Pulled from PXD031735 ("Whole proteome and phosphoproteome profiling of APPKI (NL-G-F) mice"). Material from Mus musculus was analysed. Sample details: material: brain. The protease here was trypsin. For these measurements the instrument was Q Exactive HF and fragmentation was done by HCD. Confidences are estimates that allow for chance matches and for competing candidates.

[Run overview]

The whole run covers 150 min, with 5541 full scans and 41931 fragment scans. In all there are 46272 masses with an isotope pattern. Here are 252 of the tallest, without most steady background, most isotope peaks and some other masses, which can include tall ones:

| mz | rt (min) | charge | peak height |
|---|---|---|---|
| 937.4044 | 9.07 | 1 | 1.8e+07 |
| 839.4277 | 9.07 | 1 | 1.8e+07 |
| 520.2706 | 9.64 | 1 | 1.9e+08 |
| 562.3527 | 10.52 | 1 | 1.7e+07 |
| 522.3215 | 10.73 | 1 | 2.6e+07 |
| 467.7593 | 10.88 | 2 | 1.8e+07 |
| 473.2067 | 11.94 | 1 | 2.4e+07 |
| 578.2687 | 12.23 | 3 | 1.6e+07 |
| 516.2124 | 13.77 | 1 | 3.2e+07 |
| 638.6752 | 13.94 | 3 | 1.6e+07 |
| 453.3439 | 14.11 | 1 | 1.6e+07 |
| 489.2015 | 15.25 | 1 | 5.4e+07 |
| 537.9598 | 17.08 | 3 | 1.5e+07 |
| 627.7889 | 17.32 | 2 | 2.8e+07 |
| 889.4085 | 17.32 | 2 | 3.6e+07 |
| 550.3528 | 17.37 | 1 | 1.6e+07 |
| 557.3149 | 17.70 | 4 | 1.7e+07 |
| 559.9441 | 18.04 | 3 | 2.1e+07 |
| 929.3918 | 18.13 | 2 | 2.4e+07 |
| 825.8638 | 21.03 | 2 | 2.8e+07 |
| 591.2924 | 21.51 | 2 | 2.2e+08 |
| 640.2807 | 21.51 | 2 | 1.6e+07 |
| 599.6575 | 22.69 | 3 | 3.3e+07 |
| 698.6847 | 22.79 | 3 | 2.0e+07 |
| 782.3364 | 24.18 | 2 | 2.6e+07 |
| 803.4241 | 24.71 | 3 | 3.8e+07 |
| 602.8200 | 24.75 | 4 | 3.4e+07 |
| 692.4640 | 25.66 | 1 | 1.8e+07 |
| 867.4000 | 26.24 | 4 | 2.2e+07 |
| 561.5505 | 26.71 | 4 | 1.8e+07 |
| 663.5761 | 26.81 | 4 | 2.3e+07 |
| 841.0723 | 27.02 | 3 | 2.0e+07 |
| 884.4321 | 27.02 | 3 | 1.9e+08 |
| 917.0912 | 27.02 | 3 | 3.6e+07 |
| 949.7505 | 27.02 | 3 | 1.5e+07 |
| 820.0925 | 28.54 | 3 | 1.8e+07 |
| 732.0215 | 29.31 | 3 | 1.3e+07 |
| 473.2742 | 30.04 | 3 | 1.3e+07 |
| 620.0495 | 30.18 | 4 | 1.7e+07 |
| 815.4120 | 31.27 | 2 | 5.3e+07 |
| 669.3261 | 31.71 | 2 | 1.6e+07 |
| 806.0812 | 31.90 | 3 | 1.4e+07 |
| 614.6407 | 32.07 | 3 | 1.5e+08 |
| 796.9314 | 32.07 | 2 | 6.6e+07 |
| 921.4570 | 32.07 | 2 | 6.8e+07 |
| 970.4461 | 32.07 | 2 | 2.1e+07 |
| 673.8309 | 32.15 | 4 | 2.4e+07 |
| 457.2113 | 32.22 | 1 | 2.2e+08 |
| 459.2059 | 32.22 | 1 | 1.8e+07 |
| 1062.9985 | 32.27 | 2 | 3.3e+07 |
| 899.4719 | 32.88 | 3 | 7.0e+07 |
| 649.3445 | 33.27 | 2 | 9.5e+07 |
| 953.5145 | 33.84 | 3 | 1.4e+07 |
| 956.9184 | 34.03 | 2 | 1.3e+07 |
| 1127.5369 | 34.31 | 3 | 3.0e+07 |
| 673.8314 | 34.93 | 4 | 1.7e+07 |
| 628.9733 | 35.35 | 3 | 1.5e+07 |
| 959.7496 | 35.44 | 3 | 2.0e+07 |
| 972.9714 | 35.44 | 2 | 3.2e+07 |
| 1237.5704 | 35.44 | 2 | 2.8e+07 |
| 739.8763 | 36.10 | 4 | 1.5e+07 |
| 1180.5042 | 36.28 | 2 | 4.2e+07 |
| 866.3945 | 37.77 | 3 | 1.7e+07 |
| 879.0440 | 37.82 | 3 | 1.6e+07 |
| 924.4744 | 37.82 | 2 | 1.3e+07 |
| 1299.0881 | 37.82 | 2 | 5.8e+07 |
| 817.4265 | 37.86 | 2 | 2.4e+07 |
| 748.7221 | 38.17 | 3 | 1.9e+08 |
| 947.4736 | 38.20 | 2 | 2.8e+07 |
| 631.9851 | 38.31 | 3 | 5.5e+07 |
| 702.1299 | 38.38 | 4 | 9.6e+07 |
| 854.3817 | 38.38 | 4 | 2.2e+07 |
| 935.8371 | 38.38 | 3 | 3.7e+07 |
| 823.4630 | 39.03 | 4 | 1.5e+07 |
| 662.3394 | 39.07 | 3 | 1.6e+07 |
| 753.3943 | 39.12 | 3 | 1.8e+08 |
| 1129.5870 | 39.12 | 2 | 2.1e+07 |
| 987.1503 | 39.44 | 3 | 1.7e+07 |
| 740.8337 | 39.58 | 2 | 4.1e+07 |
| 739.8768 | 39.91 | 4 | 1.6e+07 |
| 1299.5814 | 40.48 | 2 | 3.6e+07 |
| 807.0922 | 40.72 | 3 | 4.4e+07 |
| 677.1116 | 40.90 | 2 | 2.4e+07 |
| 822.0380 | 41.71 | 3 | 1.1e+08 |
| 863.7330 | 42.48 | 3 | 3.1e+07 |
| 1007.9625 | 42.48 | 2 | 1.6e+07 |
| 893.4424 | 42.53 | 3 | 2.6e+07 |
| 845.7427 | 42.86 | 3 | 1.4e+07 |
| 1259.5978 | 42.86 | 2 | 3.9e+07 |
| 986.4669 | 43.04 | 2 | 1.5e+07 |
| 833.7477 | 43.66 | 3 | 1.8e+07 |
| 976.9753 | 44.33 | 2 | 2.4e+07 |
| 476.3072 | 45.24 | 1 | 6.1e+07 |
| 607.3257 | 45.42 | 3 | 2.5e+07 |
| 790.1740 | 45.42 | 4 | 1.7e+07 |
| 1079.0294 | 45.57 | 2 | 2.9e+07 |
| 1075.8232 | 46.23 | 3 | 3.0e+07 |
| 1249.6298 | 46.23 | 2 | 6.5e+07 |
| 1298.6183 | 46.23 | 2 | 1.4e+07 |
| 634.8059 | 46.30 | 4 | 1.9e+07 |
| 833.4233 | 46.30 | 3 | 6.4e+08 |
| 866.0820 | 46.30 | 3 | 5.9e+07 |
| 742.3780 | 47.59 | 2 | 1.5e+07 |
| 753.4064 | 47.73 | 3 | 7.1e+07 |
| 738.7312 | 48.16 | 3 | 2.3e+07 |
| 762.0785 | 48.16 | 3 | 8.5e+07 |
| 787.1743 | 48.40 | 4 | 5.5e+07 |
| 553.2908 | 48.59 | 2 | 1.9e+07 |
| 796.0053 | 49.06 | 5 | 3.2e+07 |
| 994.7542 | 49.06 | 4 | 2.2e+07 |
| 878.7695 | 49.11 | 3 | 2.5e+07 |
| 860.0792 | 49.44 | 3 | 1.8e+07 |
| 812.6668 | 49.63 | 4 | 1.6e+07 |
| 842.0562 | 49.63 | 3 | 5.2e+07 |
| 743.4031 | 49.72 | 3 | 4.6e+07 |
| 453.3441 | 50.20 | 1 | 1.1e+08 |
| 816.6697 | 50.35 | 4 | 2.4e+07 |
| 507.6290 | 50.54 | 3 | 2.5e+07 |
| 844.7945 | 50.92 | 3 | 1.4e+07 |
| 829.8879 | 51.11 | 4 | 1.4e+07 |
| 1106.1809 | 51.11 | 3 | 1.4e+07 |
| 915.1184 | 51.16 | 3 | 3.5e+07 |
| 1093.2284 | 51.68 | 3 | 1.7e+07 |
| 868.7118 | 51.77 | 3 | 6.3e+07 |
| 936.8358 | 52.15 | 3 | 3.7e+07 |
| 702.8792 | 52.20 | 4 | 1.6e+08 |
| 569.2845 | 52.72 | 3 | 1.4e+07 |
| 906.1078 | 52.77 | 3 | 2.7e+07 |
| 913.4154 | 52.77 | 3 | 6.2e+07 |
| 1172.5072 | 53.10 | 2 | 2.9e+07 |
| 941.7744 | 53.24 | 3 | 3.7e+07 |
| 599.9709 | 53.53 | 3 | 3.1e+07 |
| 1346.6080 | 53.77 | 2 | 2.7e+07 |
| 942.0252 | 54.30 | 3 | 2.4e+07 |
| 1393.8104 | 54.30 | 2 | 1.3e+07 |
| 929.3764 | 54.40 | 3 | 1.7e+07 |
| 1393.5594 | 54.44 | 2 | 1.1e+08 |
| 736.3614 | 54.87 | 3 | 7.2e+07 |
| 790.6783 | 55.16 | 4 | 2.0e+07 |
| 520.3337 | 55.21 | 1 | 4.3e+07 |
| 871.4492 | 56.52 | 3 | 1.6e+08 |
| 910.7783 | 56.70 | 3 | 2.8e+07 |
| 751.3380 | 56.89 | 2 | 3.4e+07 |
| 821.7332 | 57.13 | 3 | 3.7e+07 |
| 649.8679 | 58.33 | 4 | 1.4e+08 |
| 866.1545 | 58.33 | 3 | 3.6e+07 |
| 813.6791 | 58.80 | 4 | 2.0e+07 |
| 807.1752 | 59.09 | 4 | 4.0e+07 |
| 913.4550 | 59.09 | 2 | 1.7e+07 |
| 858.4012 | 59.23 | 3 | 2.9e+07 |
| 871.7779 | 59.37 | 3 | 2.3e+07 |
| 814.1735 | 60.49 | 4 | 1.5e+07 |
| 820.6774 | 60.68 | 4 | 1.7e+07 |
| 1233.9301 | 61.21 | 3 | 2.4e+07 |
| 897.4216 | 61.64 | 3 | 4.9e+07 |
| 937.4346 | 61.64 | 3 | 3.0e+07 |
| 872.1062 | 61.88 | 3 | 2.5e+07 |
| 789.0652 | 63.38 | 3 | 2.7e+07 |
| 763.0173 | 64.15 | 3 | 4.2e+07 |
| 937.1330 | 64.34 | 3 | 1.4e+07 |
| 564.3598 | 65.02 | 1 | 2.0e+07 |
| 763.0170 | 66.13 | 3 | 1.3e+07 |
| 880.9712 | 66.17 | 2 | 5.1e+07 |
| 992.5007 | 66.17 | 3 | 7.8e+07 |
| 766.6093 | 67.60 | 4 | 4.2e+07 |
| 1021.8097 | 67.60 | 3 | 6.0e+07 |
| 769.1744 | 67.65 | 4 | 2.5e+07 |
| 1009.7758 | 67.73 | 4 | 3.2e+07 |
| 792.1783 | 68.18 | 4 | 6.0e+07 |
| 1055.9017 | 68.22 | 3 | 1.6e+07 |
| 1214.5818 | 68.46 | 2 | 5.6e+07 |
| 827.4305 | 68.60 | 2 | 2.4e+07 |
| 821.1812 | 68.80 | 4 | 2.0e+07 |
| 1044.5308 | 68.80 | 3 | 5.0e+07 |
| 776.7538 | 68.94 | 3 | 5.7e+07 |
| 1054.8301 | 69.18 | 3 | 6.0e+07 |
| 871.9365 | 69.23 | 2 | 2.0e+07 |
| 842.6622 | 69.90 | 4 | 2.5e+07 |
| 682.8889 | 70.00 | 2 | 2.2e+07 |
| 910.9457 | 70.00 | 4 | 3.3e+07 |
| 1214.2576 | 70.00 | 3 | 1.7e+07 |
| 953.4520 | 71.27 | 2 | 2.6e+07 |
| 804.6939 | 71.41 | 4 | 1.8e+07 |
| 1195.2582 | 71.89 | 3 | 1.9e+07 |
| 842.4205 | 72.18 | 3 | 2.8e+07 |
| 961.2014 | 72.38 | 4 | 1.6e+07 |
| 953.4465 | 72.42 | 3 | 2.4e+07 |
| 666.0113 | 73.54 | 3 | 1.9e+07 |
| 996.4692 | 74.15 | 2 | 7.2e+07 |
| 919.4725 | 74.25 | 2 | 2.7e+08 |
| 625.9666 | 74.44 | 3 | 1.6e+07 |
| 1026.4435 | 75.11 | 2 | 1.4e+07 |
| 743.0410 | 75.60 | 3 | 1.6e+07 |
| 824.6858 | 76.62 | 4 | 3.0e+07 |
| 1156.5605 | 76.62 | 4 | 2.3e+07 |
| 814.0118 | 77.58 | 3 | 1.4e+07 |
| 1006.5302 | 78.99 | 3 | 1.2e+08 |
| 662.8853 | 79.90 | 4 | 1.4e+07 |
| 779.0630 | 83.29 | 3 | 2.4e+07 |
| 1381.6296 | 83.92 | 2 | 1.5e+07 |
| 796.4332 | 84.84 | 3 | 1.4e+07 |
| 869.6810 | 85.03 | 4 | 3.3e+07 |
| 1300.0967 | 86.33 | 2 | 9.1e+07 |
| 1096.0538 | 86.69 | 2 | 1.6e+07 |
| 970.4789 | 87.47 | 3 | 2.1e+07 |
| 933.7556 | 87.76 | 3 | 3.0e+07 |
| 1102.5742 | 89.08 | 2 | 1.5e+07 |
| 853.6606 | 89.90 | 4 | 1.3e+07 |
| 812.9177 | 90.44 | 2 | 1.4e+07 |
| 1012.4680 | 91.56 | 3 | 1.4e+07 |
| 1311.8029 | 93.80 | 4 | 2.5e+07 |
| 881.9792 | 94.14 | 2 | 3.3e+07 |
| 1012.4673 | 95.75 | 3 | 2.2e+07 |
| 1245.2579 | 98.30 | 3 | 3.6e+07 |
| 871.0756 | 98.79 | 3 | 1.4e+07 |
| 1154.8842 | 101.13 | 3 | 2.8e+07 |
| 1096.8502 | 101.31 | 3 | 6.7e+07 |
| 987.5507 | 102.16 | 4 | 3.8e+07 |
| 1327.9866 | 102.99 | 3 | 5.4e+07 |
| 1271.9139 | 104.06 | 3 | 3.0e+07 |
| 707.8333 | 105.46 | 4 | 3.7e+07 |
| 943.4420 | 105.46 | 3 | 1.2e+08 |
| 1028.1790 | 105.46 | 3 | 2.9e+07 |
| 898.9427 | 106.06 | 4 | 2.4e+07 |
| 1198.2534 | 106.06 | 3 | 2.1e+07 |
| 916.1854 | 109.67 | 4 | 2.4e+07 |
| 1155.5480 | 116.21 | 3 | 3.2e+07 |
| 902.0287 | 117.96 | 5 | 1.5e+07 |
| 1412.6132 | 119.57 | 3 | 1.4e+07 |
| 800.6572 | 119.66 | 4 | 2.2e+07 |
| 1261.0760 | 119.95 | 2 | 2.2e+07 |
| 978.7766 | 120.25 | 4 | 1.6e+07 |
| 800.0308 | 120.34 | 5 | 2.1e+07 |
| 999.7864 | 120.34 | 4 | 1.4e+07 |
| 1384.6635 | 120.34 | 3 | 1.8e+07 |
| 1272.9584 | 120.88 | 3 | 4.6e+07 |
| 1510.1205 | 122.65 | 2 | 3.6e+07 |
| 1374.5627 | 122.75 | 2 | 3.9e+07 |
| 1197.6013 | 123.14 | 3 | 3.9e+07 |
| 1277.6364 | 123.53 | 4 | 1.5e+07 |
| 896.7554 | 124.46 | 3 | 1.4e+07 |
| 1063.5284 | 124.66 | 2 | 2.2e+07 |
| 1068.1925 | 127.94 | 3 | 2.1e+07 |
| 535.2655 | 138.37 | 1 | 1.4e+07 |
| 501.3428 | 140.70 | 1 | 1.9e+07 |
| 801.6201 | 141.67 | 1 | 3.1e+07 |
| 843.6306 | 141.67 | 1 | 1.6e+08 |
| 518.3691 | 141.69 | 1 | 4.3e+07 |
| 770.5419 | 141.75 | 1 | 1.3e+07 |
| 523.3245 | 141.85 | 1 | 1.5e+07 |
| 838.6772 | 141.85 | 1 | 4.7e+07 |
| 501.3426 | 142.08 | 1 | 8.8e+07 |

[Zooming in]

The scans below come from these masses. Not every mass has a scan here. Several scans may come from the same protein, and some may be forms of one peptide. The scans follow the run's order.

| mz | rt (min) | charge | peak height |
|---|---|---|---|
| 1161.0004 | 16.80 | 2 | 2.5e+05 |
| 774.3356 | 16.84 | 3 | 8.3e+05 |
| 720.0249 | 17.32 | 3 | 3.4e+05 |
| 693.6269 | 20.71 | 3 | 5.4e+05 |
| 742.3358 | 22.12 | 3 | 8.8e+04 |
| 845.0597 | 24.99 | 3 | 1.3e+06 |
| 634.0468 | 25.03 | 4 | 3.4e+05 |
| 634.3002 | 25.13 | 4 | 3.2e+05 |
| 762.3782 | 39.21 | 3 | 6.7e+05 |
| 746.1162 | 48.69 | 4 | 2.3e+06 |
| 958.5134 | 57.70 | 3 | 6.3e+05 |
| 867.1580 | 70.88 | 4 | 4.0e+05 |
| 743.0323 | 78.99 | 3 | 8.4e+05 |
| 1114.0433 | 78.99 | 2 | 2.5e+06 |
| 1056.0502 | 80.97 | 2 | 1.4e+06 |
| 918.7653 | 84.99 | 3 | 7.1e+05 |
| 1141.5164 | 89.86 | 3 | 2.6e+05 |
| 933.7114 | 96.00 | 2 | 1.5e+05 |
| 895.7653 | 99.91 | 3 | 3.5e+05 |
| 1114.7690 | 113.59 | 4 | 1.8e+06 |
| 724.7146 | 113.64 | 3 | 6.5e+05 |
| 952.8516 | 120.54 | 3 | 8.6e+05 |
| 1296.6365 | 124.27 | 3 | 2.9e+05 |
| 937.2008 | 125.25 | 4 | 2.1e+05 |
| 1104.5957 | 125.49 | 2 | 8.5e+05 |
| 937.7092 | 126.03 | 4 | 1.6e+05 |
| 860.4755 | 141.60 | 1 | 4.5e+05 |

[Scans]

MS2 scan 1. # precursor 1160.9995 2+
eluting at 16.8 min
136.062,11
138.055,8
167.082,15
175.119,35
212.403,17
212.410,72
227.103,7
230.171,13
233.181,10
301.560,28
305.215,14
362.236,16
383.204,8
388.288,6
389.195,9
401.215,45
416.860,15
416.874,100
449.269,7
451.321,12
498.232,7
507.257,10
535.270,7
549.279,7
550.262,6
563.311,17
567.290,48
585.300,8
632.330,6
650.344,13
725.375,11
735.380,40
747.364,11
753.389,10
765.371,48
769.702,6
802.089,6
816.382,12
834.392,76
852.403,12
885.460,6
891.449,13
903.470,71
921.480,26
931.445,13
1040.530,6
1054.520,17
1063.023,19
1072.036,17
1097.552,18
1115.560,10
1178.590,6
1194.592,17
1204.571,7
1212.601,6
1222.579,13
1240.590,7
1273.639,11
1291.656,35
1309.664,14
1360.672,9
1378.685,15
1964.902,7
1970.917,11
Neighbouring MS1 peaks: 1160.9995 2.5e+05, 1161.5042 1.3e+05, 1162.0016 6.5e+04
Fragment matches: 175.119 (y1 +R) | 401.215 (y3 +PE) | 362.236 (b1 +(tmtpro)-G) | 449.269 (b2 +S) | 563.311 (b3 +N) | 650.344 (b4 +S) | 765.371 (b5 +D) | 383.204 (y3-H2O) | 567.290 (y5-H3PO4) | 735.380 (y7-H3PO4) | 903.470 (y9-H3PO4) | 1040.530 (y10-H3PO4) | 1097.552 (y11-H3PO4) | 549.279 (y11-H3PO4++) | 1194.592 (y12-H3PO4) | 1291.656 (y13-H3PO4) | 632.330 (b4-H2O) | 747.364 (b5-H2O) | 834.392 (b6-H3PO4) | 931.445 (b7-H3PO4) | 1222.579 (b10-H3PO4) | 227.103 (int PE) | 389.195 (int PPGH) | 305.215 (tag ion)
Proposed peptide: (tmtpro)-GSNSDS(ph)PPGHPAPAPS(ph)PER (0.99)

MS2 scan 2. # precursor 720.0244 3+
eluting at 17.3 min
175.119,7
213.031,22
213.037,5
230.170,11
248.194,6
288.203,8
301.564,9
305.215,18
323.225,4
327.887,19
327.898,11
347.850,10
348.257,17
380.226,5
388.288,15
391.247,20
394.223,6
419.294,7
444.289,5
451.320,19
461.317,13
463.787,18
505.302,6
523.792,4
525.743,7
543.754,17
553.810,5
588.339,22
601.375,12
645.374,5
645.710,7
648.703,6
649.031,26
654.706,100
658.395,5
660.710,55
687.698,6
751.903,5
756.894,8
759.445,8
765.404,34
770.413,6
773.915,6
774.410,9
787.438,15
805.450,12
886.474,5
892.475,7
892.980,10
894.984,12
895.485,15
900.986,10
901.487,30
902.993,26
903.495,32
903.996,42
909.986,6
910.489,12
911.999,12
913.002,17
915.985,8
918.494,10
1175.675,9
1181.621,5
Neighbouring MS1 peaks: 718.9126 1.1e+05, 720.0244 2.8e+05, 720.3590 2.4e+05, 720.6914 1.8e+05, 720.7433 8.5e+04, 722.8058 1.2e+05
Fragment matches: 451.320 (y1 +K(tmtpro)) | 391.247 (y4++ +SSR) | 505.302 (y6++ +VE) | 461.317 (b1 +(tmtpro)-R) | 1175.675 (y8-H3PO4) | 588.339 (y8-H3PO4++) | 601.375 (b3-H3PO4) | 658.395 (b4-H3PO4) | 787.438 (b5-H3PO4) | 394.223 (b5-H3PO4++) | 305.215 (tag ion)
Proposed peptide: (tmtpro)-RAS(ph)GEPS(ph)VESSRK(tmtpro) (0.85)

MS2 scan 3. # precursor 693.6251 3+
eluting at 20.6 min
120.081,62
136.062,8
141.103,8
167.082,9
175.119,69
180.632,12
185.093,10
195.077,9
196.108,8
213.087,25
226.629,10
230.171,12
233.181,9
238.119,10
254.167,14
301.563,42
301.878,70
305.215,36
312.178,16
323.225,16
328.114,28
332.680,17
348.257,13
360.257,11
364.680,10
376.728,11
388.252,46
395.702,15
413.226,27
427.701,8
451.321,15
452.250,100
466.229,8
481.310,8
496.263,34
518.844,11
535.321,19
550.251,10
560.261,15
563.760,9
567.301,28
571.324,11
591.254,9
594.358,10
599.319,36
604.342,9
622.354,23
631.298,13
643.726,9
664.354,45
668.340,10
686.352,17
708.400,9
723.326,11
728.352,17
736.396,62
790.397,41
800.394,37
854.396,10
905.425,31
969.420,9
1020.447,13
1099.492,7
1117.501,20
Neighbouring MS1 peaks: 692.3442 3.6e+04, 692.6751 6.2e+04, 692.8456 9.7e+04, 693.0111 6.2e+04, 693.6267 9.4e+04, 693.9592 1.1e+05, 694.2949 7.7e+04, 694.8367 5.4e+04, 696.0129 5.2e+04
Fragment matches: -
Proposed peptide: unassigned

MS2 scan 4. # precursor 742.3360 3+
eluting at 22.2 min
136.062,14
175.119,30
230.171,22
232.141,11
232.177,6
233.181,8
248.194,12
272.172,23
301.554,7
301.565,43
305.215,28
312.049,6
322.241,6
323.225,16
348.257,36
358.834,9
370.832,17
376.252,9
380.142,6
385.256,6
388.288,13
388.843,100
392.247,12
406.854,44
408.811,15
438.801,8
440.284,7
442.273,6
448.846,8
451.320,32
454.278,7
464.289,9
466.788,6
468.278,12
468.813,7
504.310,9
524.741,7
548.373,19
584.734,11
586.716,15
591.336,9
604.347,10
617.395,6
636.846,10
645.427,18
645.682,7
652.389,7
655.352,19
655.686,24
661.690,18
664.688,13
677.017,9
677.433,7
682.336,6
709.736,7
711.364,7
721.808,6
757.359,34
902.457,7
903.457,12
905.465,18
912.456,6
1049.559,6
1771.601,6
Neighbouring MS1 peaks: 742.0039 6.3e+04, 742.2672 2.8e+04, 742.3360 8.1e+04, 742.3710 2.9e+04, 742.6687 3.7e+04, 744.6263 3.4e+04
Fragment matches: 175.119 (y1 +R) | 232.141 (y2 +G) | 376.252 (b1 +(tmtpro)-A) | 504.310 (b3 +GA) | 617.395 (b4 +L) | 757.359 (y8-H3PO4) | 348.257 (a1) | 305.215 (tag ion)
Proposed peptide: (tmtpro)-AGALM(ox)ARPNS(ph)PQSS(ph)GSGR with an M+1 precursor (0.25) or (tmtpro)-AGALM(ox)ARPNS(ph)PQS(ph)SGSGR with an M+1 precursor (0.20) or (tmtpro)-AGALM(ox)ARPNS(ph)PQSSGS(ph)GR with an M+1 precursor (0.15)
The fragments leave the site open.

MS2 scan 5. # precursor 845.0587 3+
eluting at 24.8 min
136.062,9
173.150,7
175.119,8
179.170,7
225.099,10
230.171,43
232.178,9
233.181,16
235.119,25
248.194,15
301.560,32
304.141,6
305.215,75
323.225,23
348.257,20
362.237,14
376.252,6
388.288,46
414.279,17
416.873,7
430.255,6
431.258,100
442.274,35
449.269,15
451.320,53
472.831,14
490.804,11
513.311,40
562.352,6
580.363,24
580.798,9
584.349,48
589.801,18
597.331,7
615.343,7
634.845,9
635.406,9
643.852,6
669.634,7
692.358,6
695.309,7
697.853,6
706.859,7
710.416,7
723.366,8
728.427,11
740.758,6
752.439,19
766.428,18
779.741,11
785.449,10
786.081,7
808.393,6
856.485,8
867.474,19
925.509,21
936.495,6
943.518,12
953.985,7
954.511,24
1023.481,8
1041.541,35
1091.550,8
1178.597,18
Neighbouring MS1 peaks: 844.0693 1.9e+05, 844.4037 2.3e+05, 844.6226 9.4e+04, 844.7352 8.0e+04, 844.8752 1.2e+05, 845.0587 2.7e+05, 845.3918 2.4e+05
Fragment matches: 451.320 (y1 +K(tmtpro)) | 580.363 (y2 +E) | 766.428 (y4 +GE) | 867.474 (y5 +T) | 954.511 (y6 +S) | 1041.541 (y7 +S) | 1178.597 (y8 +H) | 589.801 (y8++) | 706.859 (y10++ +PH) | 362.237 (b1 +(tmtpro)-G) | 562.352 (y2-H2O) | 936.495 (y6-H2O) | 580.798 (y8-H2O++) | 697.853 (y10-H2O++) | 953.985 (y16-H3PO4++) | 431.258 (b2-H3PO4) | 615.343 (b4-H3PO4) | 695.309 (b4-H2O) | 728.427 (b5-H3PO4) | 808.393 (b5-H2O) | 785.449 (b6-H3PO4) | 856.485 (b7-H3PO4) | 1023.481 (b8-H3PO4) | 305.215 (tag ion)
Proposed peptide: (tmtpro)-GS(ph)PSLGAS(ph)PHHSSTGEEK(tmtpro) (0.98)

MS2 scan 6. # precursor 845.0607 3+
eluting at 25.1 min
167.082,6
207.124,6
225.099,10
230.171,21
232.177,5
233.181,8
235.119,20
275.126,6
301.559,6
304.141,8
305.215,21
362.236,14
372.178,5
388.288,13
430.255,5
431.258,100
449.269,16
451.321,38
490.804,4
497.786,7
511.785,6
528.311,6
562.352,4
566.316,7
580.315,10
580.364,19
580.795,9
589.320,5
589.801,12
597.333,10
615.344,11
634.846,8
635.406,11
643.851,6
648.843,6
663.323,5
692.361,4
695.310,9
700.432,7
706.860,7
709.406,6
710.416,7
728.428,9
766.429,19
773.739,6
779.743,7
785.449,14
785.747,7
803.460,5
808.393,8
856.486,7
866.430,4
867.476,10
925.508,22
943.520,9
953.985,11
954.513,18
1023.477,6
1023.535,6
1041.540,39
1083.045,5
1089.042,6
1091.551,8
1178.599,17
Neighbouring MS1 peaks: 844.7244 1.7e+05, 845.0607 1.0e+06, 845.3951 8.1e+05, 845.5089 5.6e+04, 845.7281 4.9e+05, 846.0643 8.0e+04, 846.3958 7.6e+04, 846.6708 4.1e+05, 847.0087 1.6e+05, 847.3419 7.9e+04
Same precursor as scan 5 and at about the same time. The peaks in common include scan 5's y2, y4, y5, y6, y7, y8, y8++ and y10++.
Fragment matches: 451.321 (y1 +K(tmtpro)) | 580.364 (y2 +E) | 709.406 (y3 +E) | 766.429 (y4 +G) | 867.476 (y5 +T) | 954.513 (y6 +S) | 1041.540 (y7 +S) | 1178.599 (y8 +H) | 589.801 (y8++) | 706.860 (y10++ +PH) | 362.236 (b1 +(tmtpro)-G) | 562.352 (y2-H2O) | 1023.535 (y7-H2O) | 580.795 (y8-H2O++) | 953.985 (y16-H3PO4++) | 431.258 (b2-H3PO4) | 528.311 (b3-H3PO4) | 615.344 (b4-H3PO4) | 695.310 (b4-H2O) | 728.428 (b5-H3PO4) | 808.393 (b5-H2O) | 785.449 (b6-H3PO4) | 856.486 (b7-H3PO4) | 1023.477 (b8-H3PO4) | 207.124 (int PH-CO) | 225.099 (int HS) | 235.119 (int PH) | 275.126 (int HH) | 372.178 (int PHH) | 305.215 (tag ion)
Proposed peptide: (tmtpro)-GS(ph)PSLGAS(ph)PHHSSTGEEK(tmtpro) (0.98)

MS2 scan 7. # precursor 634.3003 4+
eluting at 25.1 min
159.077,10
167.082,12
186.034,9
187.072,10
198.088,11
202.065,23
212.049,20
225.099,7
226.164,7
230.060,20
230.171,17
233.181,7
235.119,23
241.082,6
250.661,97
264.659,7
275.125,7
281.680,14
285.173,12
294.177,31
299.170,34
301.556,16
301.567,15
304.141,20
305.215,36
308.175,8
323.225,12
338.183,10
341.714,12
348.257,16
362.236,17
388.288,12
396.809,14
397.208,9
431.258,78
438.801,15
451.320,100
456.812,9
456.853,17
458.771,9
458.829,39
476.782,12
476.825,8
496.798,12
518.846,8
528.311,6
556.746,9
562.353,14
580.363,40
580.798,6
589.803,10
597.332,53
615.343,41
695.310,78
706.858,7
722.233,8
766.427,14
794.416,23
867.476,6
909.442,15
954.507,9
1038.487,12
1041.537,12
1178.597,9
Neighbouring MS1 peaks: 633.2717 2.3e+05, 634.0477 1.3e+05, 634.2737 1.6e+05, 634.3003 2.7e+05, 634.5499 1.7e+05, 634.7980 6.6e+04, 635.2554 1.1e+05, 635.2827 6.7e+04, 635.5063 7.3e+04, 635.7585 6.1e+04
Fragment matches: 451.320 (y1 +K(tmtpro)) | 226.164 (y1++) | 580.363 (y2 +E) | 766.427 (y4 +GE) | 867.476 (y5 +T) | 954.507 (y6 +S) | 1041.537 (y7 +S) | 1178.597 (y8 +H) | 589.803 (y8++) | 706.858 (y10++ +PH) | 362.236 (b1 +(tmtpro)-G) | 562.353 (y2-H2O) | 281.680 (y2-H2O++) | 580.798 (y8-H2O++) | 431.258 (b2-H3PO4) | 528.311 (b3-H3PO4) | 615.343 (b4-H3PO4) | 695.310 (b4-H2O) | 305.215 (tag ion)
Proposed peptide: (tmtpro)-GS(ph)PSLGAS(ph)PHHSSTGEEK(tmtpro) with an M+1 precursor (0.98)

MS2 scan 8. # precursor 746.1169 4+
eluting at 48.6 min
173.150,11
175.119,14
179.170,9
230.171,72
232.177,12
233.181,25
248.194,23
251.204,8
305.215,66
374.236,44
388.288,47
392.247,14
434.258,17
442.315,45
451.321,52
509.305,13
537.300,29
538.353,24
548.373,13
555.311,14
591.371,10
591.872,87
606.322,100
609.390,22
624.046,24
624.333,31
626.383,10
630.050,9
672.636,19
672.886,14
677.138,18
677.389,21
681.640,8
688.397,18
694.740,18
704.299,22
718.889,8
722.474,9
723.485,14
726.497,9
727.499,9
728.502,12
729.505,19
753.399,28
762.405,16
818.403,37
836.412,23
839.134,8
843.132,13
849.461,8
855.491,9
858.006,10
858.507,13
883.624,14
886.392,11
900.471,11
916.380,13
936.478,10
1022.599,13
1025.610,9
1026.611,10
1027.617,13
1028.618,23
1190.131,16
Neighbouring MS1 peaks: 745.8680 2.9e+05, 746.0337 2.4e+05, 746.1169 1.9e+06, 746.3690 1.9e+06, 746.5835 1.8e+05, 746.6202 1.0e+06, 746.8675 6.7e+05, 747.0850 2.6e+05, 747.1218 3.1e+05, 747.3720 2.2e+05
Fragment matches: -
Proposed peptide: none found

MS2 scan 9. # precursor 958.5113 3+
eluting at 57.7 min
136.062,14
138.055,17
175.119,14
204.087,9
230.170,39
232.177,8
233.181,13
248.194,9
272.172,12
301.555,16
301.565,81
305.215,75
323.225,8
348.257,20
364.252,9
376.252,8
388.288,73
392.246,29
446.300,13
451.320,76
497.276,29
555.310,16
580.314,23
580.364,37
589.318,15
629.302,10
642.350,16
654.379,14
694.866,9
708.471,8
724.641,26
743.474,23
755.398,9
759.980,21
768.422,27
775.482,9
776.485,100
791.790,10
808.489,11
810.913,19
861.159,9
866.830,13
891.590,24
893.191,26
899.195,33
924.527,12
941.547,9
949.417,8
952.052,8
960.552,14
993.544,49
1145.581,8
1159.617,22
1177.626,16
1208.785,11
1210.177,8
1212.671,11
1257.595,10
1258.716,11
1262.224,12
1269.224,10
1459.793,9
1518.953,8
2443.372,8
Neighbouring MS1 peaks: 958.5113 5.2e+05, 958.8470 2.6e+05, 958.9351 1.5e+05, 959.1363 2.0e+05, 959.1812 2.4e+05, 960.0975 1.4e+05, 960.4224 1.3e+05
Fragment matches: 451.320 (y1 +K(tmtpro)) | 580.364 (y2 +E) | 776.485 (y4 +PV) | 1208.785 (y5 +K(tmtpro)) | 1518.953 (y8 +PNV) | 759.980 (y8++) | 392.246 (b1 +(tmtpro)-S) | 555.310 (b2 +Y) | 654.379 (b3 +V) | 768.422 (b4 +N) | 924.527 (b5 +R) | 993.544 (b6-H3PO4) | 497.276 (b6-H3PO4++) | 1257.595 (b8-H3PO4) | 629.302 (b8-H3PO4++) | 364.252 (a1) | 743.474 (int PNVK(tmtpro)) | 305.215 (tag ion)
Proposed peptide: (tmtpro)-SYVNRS(ph)PS(ph)PNVK(tmtpro)PVEK(tmtpro) (0.99)

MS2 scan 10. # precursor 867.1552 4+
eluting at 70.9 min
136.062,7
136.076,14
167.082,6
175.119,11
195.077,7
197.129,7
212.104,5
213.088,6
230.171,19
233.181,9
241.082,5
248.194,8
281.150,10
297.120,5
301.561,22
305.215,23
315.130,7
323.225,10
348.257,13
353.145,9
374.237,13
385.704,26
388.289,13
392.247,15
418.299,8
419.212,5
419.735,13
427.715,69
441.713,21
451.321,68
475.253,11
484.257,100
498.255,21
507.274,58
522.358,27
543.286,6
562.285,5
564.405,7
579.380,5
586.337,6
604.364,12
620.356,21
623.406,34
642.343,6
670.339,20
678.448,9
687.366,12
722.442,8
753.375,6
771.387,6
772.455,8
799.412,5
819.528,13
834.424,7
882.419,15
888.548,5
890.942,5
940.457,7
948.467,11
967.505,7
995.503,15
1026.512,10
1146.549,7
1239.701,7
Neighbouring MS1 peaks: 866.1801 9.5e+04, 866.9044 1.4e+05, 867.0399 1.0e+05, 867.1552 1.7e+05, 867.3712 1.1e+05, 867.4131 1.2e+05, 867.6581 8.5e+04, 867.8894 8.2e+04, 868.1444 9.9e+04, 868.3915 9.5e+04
Fragment matches: 451.321 (y1 +K(tmtpro)) | 564.405 (y2 +L) | 678.448 (y3 +N) | 1239.701 (y7) | 620.356 (y7++) | 799.412 (y10++ +NED) | 392.247 (b1 +(tmtpro)-S) | 507.274 (b2 +D) | 670.339 (b3 +Y) | 890.942 (y12-H3PO4++) | 753.375 (b4-CH4SO) | 882.419 (b5-CH4SO) | 995.503 (b6-CH4SO) | 642.343 (a3) | 297.120 (int QEG-H2O) | 315.130 (int QEG) | 136.076 (imm Y) | 305.215 (tag ion)
Proposed peptide: (tmtpro)-SDYM(ox)EIQEGVNNS(ph)NEDFREENLK(tmtpro) with an M+1 precursor (0.80) or (tmtpro)-SDYM(ox)EIQEGVN(deam)NS(ph)NEDFREENLK(tmtpro) (0.05)
Deamidation and a 13C precursor both add about 1 Da.

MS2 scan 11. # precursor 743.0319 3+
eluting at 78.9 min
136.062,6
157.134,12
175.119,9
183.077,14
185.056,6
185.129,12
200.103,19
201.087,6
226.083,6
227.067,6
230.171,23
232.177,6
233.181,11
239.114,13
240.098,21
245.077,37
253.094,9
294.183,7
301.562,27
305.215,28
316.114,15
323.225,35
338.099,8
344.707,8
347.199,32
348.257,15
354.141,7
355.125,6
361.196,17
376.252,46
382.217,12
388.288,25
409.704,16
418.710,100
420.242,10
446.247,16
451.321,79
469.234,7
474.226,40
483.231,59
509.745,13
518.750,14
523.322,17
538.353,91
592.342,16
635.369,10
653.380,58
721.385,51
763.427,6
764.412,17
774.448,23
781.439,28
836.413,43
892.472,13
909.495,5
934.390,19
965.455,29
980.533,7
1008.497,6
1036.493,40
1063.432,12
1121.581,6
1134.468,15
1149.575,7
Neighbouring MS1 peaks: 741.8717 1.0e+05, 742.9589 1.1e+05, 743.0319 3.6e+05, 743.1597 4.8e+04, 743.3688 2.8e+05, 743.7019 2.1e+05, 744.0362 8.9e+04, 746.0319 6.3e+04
Fragment matches: 451.321 (y1 +K(tmtpro)) | 538.353 (y2 +S) | 653.380 (y3 +D) | 781.439 (y4 +Q) | 909.495 (y5 +Q) | 980.533 (y6 +A) | 376.252 (b1 +(tmtpro)-A) | 523.322 (b2 +F) | 934.390 (b5 +S(ph)ED) | 1063.432 (b6 +E) | 1134.468 (b7 +A) | 635.369 (y3-H2O) | 763.427 (y4-H2O) | 764.412 (y4-NH3) | 382.217 (y4-H2O++) | 892.472 (y5-NH3) | 446.247 (y5-H2O++) | 592.342 (b3-H3PO4) | 721.385 (b4-H3PO4) | 836.413 (b5-H3PO4) | 965.455 (b6-H3PO4) | 1036.493 (b7-H3PO4) | 1149.575 (b8-H3PO4) | 348.257 (a1) | 157.134 (int AL-CO) | 183.077 (int EA-H2O) | 185.129 (int AL) | 200.103 (int AQ) | 201.087 (int EA) | 227.067 (int ED-H2O) | 245.077 (int ED) | 316.114 (int DEA) | 305.215 (tag ion)
Proposed peptide: (tmtpro)-AFS(ph)EDEALAQQDSK(tmtpro) (0.99)

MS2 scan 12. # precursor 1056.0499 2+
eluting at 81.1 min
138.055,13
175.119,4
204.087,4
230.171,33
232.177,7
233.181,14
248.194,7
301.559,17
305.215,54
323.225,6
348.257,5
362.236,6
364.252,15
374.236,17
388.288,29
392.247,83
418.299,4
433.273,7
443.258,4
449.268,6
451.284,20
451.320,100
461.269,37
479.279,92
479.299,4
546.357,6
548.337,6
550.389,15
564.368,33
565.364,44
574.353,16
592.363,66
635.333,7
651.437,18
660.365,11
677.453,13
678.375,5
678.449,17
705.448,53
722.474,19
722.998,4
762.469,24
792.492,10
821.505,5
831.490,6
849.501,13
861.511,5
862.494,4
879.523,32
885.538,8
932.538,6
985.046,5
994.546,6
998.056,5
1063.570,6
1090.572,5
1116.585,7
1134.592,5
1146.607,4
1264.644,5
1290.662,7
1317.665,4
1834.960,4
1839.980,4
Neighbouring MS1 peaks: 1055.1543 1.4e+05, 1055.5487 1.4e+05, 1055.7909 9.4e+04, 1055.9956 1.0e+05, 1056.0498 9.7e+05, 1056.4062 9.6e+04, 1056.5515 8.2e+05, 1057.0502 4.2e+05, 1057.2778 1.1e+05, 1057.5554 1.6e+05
Fragment matches: 451.320 (y1 +K(tmtpro)) | 565.364 (y2 +N) | 678.449 (y3 +L) | 792.492 (y4 +N) | 879.523 (y5 +S) | 994.546 (y6 +D) | 392.247 (b1 +(tmtpro)-S) | 479.279 (b2 +S) | 592.363 (b3 +L) | 705.448 (b4 +L) | 762.469 (b5 +G) | 849.501 (b6 +S) | 548.337 (y2-NH3) | 861.511 (y5-H2O) | 862.494 (y5-NH3) | 1063.570 (y7-H3PO4) | 461.269 (b2-H2O) | 574.353 (b3-H2O) | 831.490 (b6-H2O) | 932.538 (b7-H2O) | 1134.592 (b9-H3PO4) | 364.252 (a1) | 451.284 (a2) | 564.368 (a3) | 677.453 (a4) | 821.505 (a6) | 305.215 (tag ion)
Proposed peptide: (tmtpro)-SSLLGSTS(ph)DSNLNK(tmtpro) (0.80) or (tmtpro)-SSLLGST(ph)SDSNLNK(tmtpro) (0.15)
The fragments leave the site open.

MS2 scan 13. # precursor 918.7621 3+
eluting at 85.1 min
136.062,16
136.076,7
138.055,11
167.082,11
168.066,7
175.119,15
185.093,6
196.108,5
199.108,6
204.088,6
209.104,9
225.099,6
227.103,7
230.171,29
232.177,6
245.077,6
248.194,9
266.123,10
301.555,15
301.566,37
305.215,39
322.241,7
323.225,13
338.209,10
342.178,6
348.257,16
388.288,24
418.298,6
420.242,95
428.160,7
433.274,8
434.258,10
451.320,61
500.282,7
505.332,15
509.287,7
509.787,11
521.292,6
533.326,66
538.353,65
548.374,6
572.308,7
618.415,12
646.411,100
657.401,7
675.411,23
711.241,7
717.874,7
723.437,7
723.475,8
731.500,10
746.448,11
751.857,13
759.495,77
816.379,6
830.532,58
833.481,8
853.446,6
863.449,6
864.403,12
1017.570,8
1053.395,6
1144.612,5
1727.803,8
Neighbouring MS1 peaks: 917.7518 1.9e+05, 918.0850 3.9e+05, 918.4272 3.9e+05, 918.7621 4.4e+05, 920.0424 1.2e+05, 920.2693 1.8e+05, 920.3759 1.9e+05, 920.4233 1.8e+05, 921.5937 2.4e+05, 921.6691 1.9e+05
Fragment matches: 451.320 (y1 +K[+304.2071]) | 538.353 (y2 +S) | 675.411 (y3 +H) | 338.209 (y3++) | 746.448 (y4 +A) | 833.481 (y5 +S) | 1017.570 (y7 +PS) | 509.287 (y7++) | 420.242 (b1 +[+304.2071]-D) | 533.326 (b2 +I) | 646.411 (b3 +I) | 759.495 (b4 +L) | 830.532 (b5 +A) | 657.401 (y3-H2O) | 500.282 (y7-H2O++) | 572.308 (y9-H3PO4++) | 505.332 (a2) | 618.415 (a3) | 731.500 (a4) | 167.082 (int PS-H2O) | 185.093 (int PS) | 199.108 (int PE-CO) | 209.104 (int AH) | 225.099 (int HS) | 227.103 (int PE) | 305.215 (tag ion)
Proposed peptide: [+304.2071]-DIILAPES[+79.9663]C[+58.0055]EGS[+79.9663]PSSAHSK[+304.2071] (0.90)

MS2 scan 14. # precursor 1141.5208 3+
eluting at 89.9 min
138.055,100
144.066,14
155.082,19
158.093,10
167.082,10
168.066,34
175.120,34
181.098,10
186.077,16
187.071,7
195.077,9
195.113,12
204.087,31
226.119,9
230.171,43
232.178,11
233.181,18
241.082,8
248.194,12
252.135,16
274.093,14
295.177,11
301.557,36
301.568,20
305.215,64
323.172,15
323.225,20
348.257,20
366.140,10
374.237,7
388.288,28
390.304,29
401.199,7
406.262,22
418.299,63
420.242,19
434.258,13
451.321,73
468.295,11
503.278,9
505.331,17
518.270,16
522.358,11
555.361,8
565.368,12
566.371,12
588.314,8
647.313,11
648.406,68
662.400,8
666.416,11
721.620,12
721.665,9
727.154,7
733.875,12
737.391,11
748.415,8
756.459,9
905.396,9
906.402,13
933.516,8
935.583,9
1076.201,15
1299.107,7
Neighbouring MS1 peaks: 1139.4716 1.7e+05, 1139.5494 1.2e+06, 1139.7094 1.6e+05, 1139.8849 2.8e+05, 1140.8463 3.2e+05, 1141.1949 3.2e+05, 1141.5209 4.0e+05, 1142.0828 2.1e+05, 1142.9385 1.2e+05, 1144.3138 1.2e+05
Fragment matches: 175.120 (y1 +R) | 518.270 (y5) | 647.313 (y6 +E) | 905.396 (y8 +EE) | 733.875 (y10++ +K(tmtpro)E) | 418.299 (b1 +(tmtpro)-L) | 565.368 (b2 +F) | 158.093 (y1-NH3) | 648.406 (b3-H3PO4) | 390.304 (a1) | 305.215 (tag ion) | 566.371 (b2 M+1) | 906.402 (y8 M+1)
Proposed peptide: (tmtpro)-LFT(ph)PTNS(ph)QVEEEDK(tmtpro)EEEENATGR with an M+2 precursor (0.40) or (tmtpro)-LFTPT(ph)NS(ph)QVEEEDK(tmtpro)EEEENATGR with an M+2 precursor (0.25) or (tmtpro)-LFT(ph)PT(ph)NSQVEEEDK(tmtpro)EEEENATGR with an M+2 precursor (0.20)
The fragments leave the site open.

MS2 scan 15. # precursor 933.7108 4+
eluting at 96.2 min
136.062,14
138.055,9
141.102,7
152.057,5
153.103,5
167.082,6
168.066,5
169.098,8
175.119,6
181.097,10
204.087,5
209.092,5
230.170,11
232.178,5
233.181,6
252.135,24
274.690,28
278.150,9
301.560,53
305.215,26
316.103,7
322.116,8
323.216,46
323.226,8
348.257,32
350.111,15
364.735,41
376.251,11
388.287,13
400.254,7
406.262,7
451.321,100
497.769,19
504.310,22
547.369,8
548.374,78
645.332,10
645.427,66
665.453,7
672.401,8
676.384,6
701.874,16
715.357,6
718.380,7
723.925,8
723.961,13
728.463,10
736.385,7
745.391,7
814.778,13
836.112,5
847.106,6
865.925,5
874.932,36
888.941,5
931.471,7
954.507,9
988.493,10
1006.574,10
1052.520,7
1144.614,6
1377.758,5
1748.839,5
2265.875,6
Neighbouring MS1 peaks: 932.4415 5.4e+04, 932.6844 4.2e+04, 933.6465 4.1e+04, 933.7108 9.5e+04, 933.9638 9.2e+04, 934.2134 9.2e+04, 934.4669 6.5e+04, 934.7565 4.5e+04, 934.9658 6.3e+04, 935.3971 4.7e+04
Fragment matches: 451.321 (y1 +K(tmtpro)) | 548.374 (y2 +P) | 274.690 (y2++) | 645.427 (y3 +P) | 323.216 (y3++) | 497.769 (y6++ +PAT(ph)) | 954.507 (b6) | 645.332 (b9++ +YTA) | 701.874 (b10++ +L) | 745.391 (b11++ +S) | 1748.839 (b14 +SGD) | 874.932 (b14++) | 931.471 (b15++ +I) | 988.493 (b17++ +GG) | 1052.520 (b18++ +Q) | 728.463 (y4-H3PO4) | 364.735 (y4-H3PO4++) | 400.254 (y5-H3PO4++) | 736.385 (b11-H2O++) | 865.925 (b14-H2O++) | 141.102 (int PA-CO) | 169.098 (int PA) | 350.111 (int PAT(ph)) | 305.215 (tag ion)
Proposed peptide: (tmtpro)-GSHRPDYTALSSGDIGGQTGVDFDPAT(ph)PPK(tmtpro) (0.90)

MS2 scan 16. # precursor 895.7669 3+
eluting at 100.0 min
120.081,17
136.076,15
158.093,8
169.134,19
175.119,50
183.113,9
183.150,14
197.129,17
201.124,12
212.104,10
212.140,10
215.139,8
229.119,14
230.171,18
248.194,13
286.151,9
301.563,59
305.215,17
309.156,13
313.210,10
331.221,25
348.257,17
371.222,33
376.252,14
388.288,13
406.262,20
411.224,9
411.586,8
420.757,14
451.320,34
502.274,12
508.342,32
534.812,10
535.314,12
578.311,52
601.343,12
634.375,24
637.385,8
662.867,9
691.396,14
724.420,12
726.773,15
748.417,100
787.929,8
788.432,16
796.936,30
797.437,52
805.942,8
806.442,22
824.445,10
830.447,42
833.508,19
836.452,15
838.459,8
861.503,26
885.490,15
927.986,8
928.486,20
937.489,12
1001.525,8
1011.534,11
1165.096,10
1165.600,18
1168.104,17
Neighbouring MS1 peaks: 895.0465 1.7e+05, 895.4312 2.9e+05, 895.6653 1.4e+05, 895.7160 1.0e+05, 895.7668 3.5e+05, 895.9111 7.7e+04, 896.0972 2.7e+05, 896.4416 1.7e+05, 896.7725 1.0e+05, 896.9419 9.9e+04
Fragment matches: 175.119 (y1 +R) | 502.274 (y4 +AQQ) | 601.343 (y5 +V) | 885.490 (y8 +GQV) | 406.262 (b1 +(tmtpro)-T) | 634.375 (b3 +ID) | 158.093 (y1-NH3) | 286.151 (y2-NH3) | 1011.534 (y10-H3PO4) | 1165.600 (b8-H3PO4) | 120.081 (imm F) | 305.215 (tag ion)
Proposed peptide: (tmtpro)-TIDFDS(ph)LSVGRGS(ph)GQVVAQQR with an M+1 precursor (0.65) or (tmtpro)-TIDFDSLS(ph)VGRGS(ph)GQVVAQQR with an M+1 precursor (0.15) or (tmtpro)-TIDFDS(ph)LS(ph)VGRGSGQVVAQQR with an M+1 precursor (0.10)
The fragments leave the site open.

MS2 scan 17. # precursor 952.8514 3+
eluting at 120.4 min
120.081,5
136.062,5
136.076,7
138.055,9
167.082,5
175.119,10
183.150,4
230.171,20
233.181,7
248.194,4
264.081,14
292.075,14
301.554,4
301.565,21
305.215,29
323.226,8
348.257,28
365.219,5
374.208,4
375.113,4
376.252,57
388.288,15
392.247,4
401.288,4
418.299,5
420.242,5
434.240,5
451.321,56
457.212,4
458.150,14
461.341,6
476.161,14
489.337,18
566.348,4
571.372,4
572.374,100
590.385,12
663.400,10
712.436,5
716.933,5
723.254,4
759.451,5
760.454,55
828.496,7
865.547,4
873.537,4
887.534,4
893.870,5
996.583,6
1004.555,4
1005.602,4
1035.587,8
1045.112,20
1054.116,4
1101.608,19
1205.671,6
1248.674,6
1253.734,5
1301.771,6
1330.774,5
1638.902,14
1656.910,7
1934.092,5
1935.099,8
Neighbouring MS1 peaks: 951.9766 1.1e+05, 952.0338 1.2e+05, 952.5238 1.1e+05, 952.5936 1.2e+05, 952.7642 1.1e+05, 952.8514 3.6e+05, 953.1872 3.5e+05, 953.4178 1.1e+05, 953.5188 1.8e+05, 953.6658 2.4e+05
Fragment matches: 451.321 (y1 +K(tmtpro)) | 566.348 (y2 +D) | 663.400 (y3 +P) | 760.454 (y4 +P) | 873.537 (y5 +L) | 828.496 (y12++) | 376.252 (b1 +(tmtpro)-A) | 489.337 (b2 +I) | 996.583 (y16-H3PO4++) | 1045.112 (y17-H3PO4++) | 572.374 (b3-H3PO4) | 865.547 (b6-H3PO4) | 348.257 (a1) | 461.341 (a2) | 365.219 (int PPVA) | 374.208 (int PLY) | 136.076 (imm Y) | 305.215 (tag ion)
Proposed peptide: (tmtpro)-AIT(ph)PPVAS(ph)PVGRPLYLPPDK(tmtpro) (0.95)

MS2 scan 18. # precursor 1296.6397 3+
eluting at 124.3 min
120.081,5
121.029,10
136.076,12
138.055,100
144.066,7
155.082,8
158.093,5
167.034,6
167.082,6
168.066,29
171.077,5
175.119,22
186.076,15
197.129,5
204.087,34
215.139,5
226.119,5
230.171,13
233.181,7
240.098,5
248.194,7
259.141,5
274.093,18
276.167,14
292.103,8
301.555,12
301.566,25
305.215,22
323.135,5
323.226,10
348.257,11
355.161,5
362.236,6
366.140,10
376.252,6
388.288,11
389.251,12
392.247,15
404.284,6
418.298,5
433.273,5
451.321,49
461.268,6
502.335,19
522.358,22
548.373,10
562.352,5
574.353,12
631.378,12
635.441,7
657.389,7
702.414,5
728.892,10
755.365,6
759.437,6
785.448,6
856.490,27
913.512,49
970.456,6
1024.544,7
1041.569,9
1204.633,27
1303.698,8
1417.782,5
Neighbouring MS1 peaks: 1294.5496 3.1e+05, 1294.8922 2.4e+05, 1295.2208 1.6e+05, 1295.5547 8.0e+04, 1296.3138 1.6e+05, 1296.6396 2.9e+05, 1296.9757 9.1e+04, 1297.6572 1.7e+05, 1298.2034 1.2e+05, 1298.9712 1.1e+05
Fragment matches: 175.119 (y1 +R) | 276.167 (y2 +T) | 389.251 (y3 +L) | 502.335 (y4 +L) | 631.378 (y5 +E) | 702.414 (y6 +A) | 759.437 (y7 +G) | 856.490 (y8 +P) | 913.512 (y9 +G) | 1041.569 (y10 +Q) | 1204.633 (y11 +Y) | 1303.698 (y12 +V) | 392.247 (b1 +(tmtpro)-S) | 158.093 (y1-NH3) | 259.141 (y2-NH3) | 1024.544 (y10-NH3) | 461.268 (b2-H3PO4) | 574.353 (b3-H3PO4) | 755.365 (b4-H2O) | 970.456 (b6-H2O) | 226.119 (int PGA) | 355.161 (int PGAE) | 136.076 (imm Y) | 305.215 (tag ion)
Proposed peptide: (tmtpro)-SS(ph)LTQSNTSLGSDSTLSSTSGSLVYQGPGAELLTR with an M+2 precursor (0.85)

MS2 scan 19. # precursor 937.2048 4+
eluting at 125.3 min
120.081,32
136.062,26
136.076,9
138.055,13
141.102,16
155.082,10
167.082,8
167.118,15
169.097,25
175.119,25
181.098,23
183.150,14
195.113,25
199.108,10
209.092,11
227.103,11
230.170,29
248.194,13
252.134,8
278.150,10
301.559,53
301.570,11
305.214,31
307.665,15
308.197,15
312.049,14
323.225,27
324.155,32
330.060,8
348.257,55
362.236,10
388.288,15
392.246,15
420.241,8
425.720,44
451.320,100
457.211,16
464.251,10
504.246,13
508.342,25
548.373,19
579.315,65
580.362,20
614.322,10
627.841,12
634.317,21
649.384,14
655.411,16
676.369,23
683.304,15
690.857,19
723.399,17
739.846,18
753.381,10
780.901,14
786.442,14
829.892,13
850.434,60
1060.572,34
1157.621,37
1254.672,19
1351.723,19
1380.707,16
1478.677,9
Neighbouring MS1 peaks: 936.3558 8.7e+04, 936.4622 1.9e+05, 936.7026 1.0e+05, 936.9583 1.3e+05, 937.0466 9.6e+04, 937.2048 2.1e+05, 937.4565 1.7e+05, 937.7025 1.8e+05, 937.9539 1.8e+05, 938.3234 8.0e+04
Fragment matches: 175.119 (y1 +R) | 753.381 (y6) | 850.434 (y7 +P) | 425.720 (y7++) | 1060.572 (y9 +PL) | 1157.621 (y10 +P) | 579.315 (y10++) | 1254.672 (y11 +P) | 627.841 (y11++) | 1351.723 (y12 +P) | 676.369 (y12++) | 362.236 (b1 +(tmtpro)-G) | 649.384 (b4 +SSI) | 786.442 (b5 +H) | 683.304 (b10++) | 1478.677 (b11 +L) | 739.846 (b11++) | 634.317 (b10-H3PO4++) | 1380.707 (b11-H3PO4) | 690.857 (b11-H3PO4++) | 829.892 (b13-H3PO4++) | 308.197 (int PPL) | 324.155 (int PPE) | 120.081 (imm F) | 305.214 (tag ion)
Proposed peptide: (tmtpro)-GSSIHS(ph)GPEELPT(ph)PPEPAFPPPPLPPWASHR (0.90)

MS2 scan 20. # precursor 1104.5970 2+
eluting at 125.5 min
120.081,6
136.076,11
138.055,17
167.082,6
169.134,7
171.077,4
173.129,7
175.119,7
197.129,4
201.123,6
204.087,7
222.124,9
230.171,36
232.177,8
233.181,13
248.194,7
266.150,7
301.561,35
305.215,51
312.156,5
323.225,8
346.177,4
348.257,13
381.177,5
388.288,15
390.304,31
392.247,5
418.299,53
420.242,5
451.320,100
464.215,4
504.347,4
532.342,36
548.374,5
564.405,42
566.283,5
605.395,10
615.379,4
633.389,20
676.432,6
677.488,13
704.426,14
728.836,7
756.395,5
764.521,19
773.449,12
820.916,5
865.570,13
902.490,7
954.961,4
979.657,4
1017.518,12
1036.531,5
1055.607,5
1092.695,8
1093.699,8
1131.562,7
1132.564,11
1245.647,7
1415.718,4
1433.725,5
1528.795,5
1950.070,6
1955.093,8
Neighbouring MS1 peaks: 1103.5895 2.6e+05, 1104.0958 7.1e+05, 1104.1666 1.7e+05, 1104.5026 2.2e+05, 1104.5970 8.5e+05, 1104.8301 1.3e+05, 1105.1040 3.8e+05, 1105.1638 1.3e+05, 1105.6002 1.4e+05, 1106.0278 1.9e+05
Fragment matches: 451.320 (y1 +K(tmtpro)) | 564.405 (y2 +L) | 677.488 (y3 +L) | 764.521 (y4 +S) | 865.570 (y5 +T) | 1092.695 (y7 +NL) | 418.299 (b1 +(tmtpro)-L) | 532.342 (b2 +N) | 633.389 (b3 +T) | 704.426 (b4 +A) | 615.379 (b3-H2O) | 773.449 (b5-H3PO4) | 902.490 (b6-H3PO4) | 1017.518 (b7-H3PO4) | 1131.562 (b8-H3PO4) | 390.304 (a1) | 504.347 (a2) | 605.395 (a3) | 676.432 (a4) | 173.129 (int SL-CO) | 201.123 (int SL) | 305.215 (tag ion) | 1093.699 (y7 M+1) | 1132.564 (b8-H3PO4 M+1)
Proposed peptide: (tmtpro)-LNTAS(ph)EDNLTSLLK(tmtpro) with an M+1 precursor (0.99)

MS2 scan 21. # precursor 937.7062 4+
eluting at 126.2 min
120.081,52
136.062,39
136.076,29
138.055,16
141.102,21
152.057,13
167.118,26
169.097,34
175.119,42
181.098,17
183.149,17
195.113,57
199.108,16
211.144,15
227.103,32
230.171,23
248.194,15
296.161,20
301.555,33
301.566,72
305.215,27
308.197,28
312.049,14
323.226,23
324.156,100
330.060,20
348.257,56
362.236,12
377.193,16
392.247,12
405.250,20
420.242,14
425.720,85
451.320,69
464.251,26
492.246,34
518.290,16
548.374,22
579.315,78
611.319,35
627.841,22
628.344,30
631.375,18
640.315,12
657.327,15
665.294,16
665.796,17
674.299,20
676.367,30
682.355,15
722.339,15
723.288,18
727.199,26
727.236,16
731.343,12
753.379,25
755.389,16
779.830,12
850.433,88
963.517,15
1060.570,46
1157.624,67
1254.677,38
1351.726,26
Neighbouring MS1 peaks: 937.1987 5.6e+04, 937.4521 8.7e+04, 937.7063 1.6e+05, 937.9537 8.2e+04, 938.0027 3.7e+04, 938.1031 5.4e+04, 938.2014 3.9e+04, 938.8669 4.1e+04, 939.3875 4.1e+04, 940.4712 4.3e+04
Fragment matches: 175.119 (y1 +R) | 753.379 (y6) | 377.193 (y6++) | 850.433 (y7 +P) | 425.720 (y7++) | 963.517 (y8 +L) | 1060.570 (y9 +P) | 1157.624 (y10 +P) | 579.315 (y10++) | 1254.677 (y11 +P) | 627.841 (y11++) | 1351.726 (y12 +P) | 676.367 (y12++) | 362.236 (b1 +(tmtpro)-G) | 723.288 (b10++) | 779.830 (b11++ +L) | 518.290 (b3-H3PO4) | 631.375 (b4-H3PO4) | 674.299 (b10-H3PO4++) | 296.161 (int PTP) | 308.197 (int PPL) | 324.156 (int PPE) | 405.250 (int PPPL) | 492.246 (int PPEPA) | 120.081 (imm F) | 305.215 (tag ion) | 628.344 (y11++ M+1)
Proposed peptide: (tmtpro)-GSS(ph)IHS(ph)GPEELPTPPEPAFPPPPLPPWASHR with an M+2 precursor (0.50) or (tmtpro)-GS(ph)SIHS(ph)GPEELPTPPEPAFPPPPLPPWASHR with an M+2 precursor (0.35)
The fragments leave the site open.

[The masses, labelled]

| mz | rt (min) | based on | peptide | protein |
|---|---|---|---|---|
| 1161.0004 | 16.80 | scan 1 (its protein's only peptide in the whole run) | (tmtpro)-GSNSDS(ph)PPGHPAPAPS(ph)PER | Ankrd63 (rests on one peptide) |
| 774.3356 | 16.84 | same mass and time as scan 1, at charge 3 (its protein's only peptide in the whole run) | (tmtpro)-GSNSDS(ph)PPGHPAPAPS(ph)PER | Ankrd63 (rests on one peptide) |
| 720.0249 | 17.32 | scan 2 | (tmtpro)-RAS(ph)GEPS(ph)VESSRK(tmtpro) | Dpysl2 |
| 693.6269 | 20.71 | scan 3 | unassigned | - |
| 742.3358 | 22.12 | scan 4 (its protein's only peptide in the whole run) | (tmtpro)-AGALM(ox)ARPNS(ph)PQSS(ph)GSGR with an M+1 precursor (only a guess) | Ankrd63, if the peptide is right (rests on one peptide) |
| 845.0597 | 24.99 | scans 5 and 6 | (tmtpro)-GS(ph)PSLGAS(ph)PHHSSTGEEK(tmtpro) | Rab11fip5 |
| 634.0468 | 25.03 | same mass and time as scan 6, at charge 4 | (tmtpro)-GS(ph)PSLGAS(ph)PHHSSTGEEK(tmtpro) | Rab11fip5 |
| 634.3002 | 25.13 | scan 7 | (tmtpro)-GS(ph)PSLGAS(ph)PHHSSTGEEK(tmtpro) with an M+1 precursor | Rab11fip5 |
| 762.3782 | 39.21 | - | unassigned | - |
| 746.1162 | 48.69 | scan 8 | unassigned | - |
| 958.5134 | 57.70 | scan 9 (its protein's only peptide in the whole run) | (tmtpro)-SYVNRS(ph)PS(ph)PNVK(tmtpro)PVEK(tmtpro) | Bclaf3 (rests on one peptide) |
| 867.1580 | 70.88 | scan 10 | (tmtpro)-SDYM(ox)EIQEGVNNS(ph)NEDFREENLK(tmtpro) with an M+1 precursor (uncertain) | Kcna2 |
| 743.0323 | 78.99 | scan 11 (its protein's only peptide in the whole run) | (tmtpro)-AFS(ph)EDEALAQQDSK(tmtpro) | Arhgap39 (rests on one peptide) |
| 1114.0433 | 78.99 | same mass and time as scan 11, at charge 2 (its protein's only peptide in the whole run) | (tmtpro)-AFS(ph)EDEALAQQDSK(tmtpro) | Arhgap39 (rests on one peptide) |
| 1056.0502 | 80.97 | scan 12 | (tmtpro)-SSLLGSTS(ph)DSNLNK(tmtpro) (site uncertain) | Kcnh7 |
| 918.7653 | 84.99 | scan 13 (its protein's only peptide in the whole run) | [+304.2071]-DIILAPES[+79.9663]C[+58.0055]EGS[+79.9663]PSSAHSK[+304.2071] | Llgl1 (rests on one peptide) |
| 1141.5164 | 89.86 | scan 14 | (tmtpro)-LFT(ph)PTNS(ph)QVEEEDK(tmtpro)EEEENATGR with an M+2 precursor (site uncertain) | Rab11fip5 |
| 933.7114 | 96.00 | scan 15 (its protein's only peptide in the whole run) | (tmtpro)-GSHRPDYTALSSGDIGGQTGVDFDPAT(ph)PPK(tmtpro) | Lzts1 (rests on one peptide) |
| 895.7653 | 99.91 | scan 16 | (tmtpro)-TIDFDS(ph)LSVGRGS(ph)GQVVAQQR with an M+1 precursor (site uncertain) | Dpysl2 |
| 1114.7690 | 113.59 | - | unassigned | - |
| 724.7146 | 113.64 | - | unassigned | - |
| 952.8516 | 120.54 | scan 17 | (tmtpro)-AIT(ph)PPVAS(ph)PVGRPLYLPPDK(tmtpro) | Trappc14 |
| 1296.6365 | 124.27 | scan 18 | (tmtpro)-SS(ph)LTQSNTSLGSDSTLSSTSGSLVYQGPGAELLTR with an M+2 precursor | Rab11fip5 |
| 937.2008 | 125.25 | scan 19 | (tmtpro)-GSSIHS(ph)GPEELPT(ph)PPEPAFPPPPLPPWASHR | Rab11fip5 |
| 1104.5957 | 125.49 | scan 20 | (tmtpro)-LNTAS(ph)EDNLTSLLK(tmtpro) with an M+1 precursor | Kcnh7 |
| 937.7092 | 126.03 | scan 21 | (tmtpro)-GSS(ph)IHS(ph)GPEELPTPPEPAFPPPPLPPWASHR with an M+2 precursor (site uncertain) | Rab11fip5 |
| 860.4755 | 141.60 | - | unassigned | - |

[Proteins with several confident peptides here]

- Scans 2 and 16: 2 peptides of Dihydropyrimidinase-related protein 2 (Dpysl2, A0AAQ4VMY7). These scans cover residues 49-69 and 84-96 of its 673 residues.
- Scans 5, 6, 7, 14, 18, 19 and 21: 4 peptides of Rab11 family-interacting protein 5 (Rab11fip5, Q6ZQ33). These scans cover residues 278-312, 514-531, 919-941 and 1116-1146 of its 1353 residues.
- Scans 12 and 20: 2 peptides of Voltage-gated inwardly rectifying potassium channel KCNH7 (Kcnh7, Q9ER47). These scans cover residues 312-325 and 1131-1144 of its 1195 residues.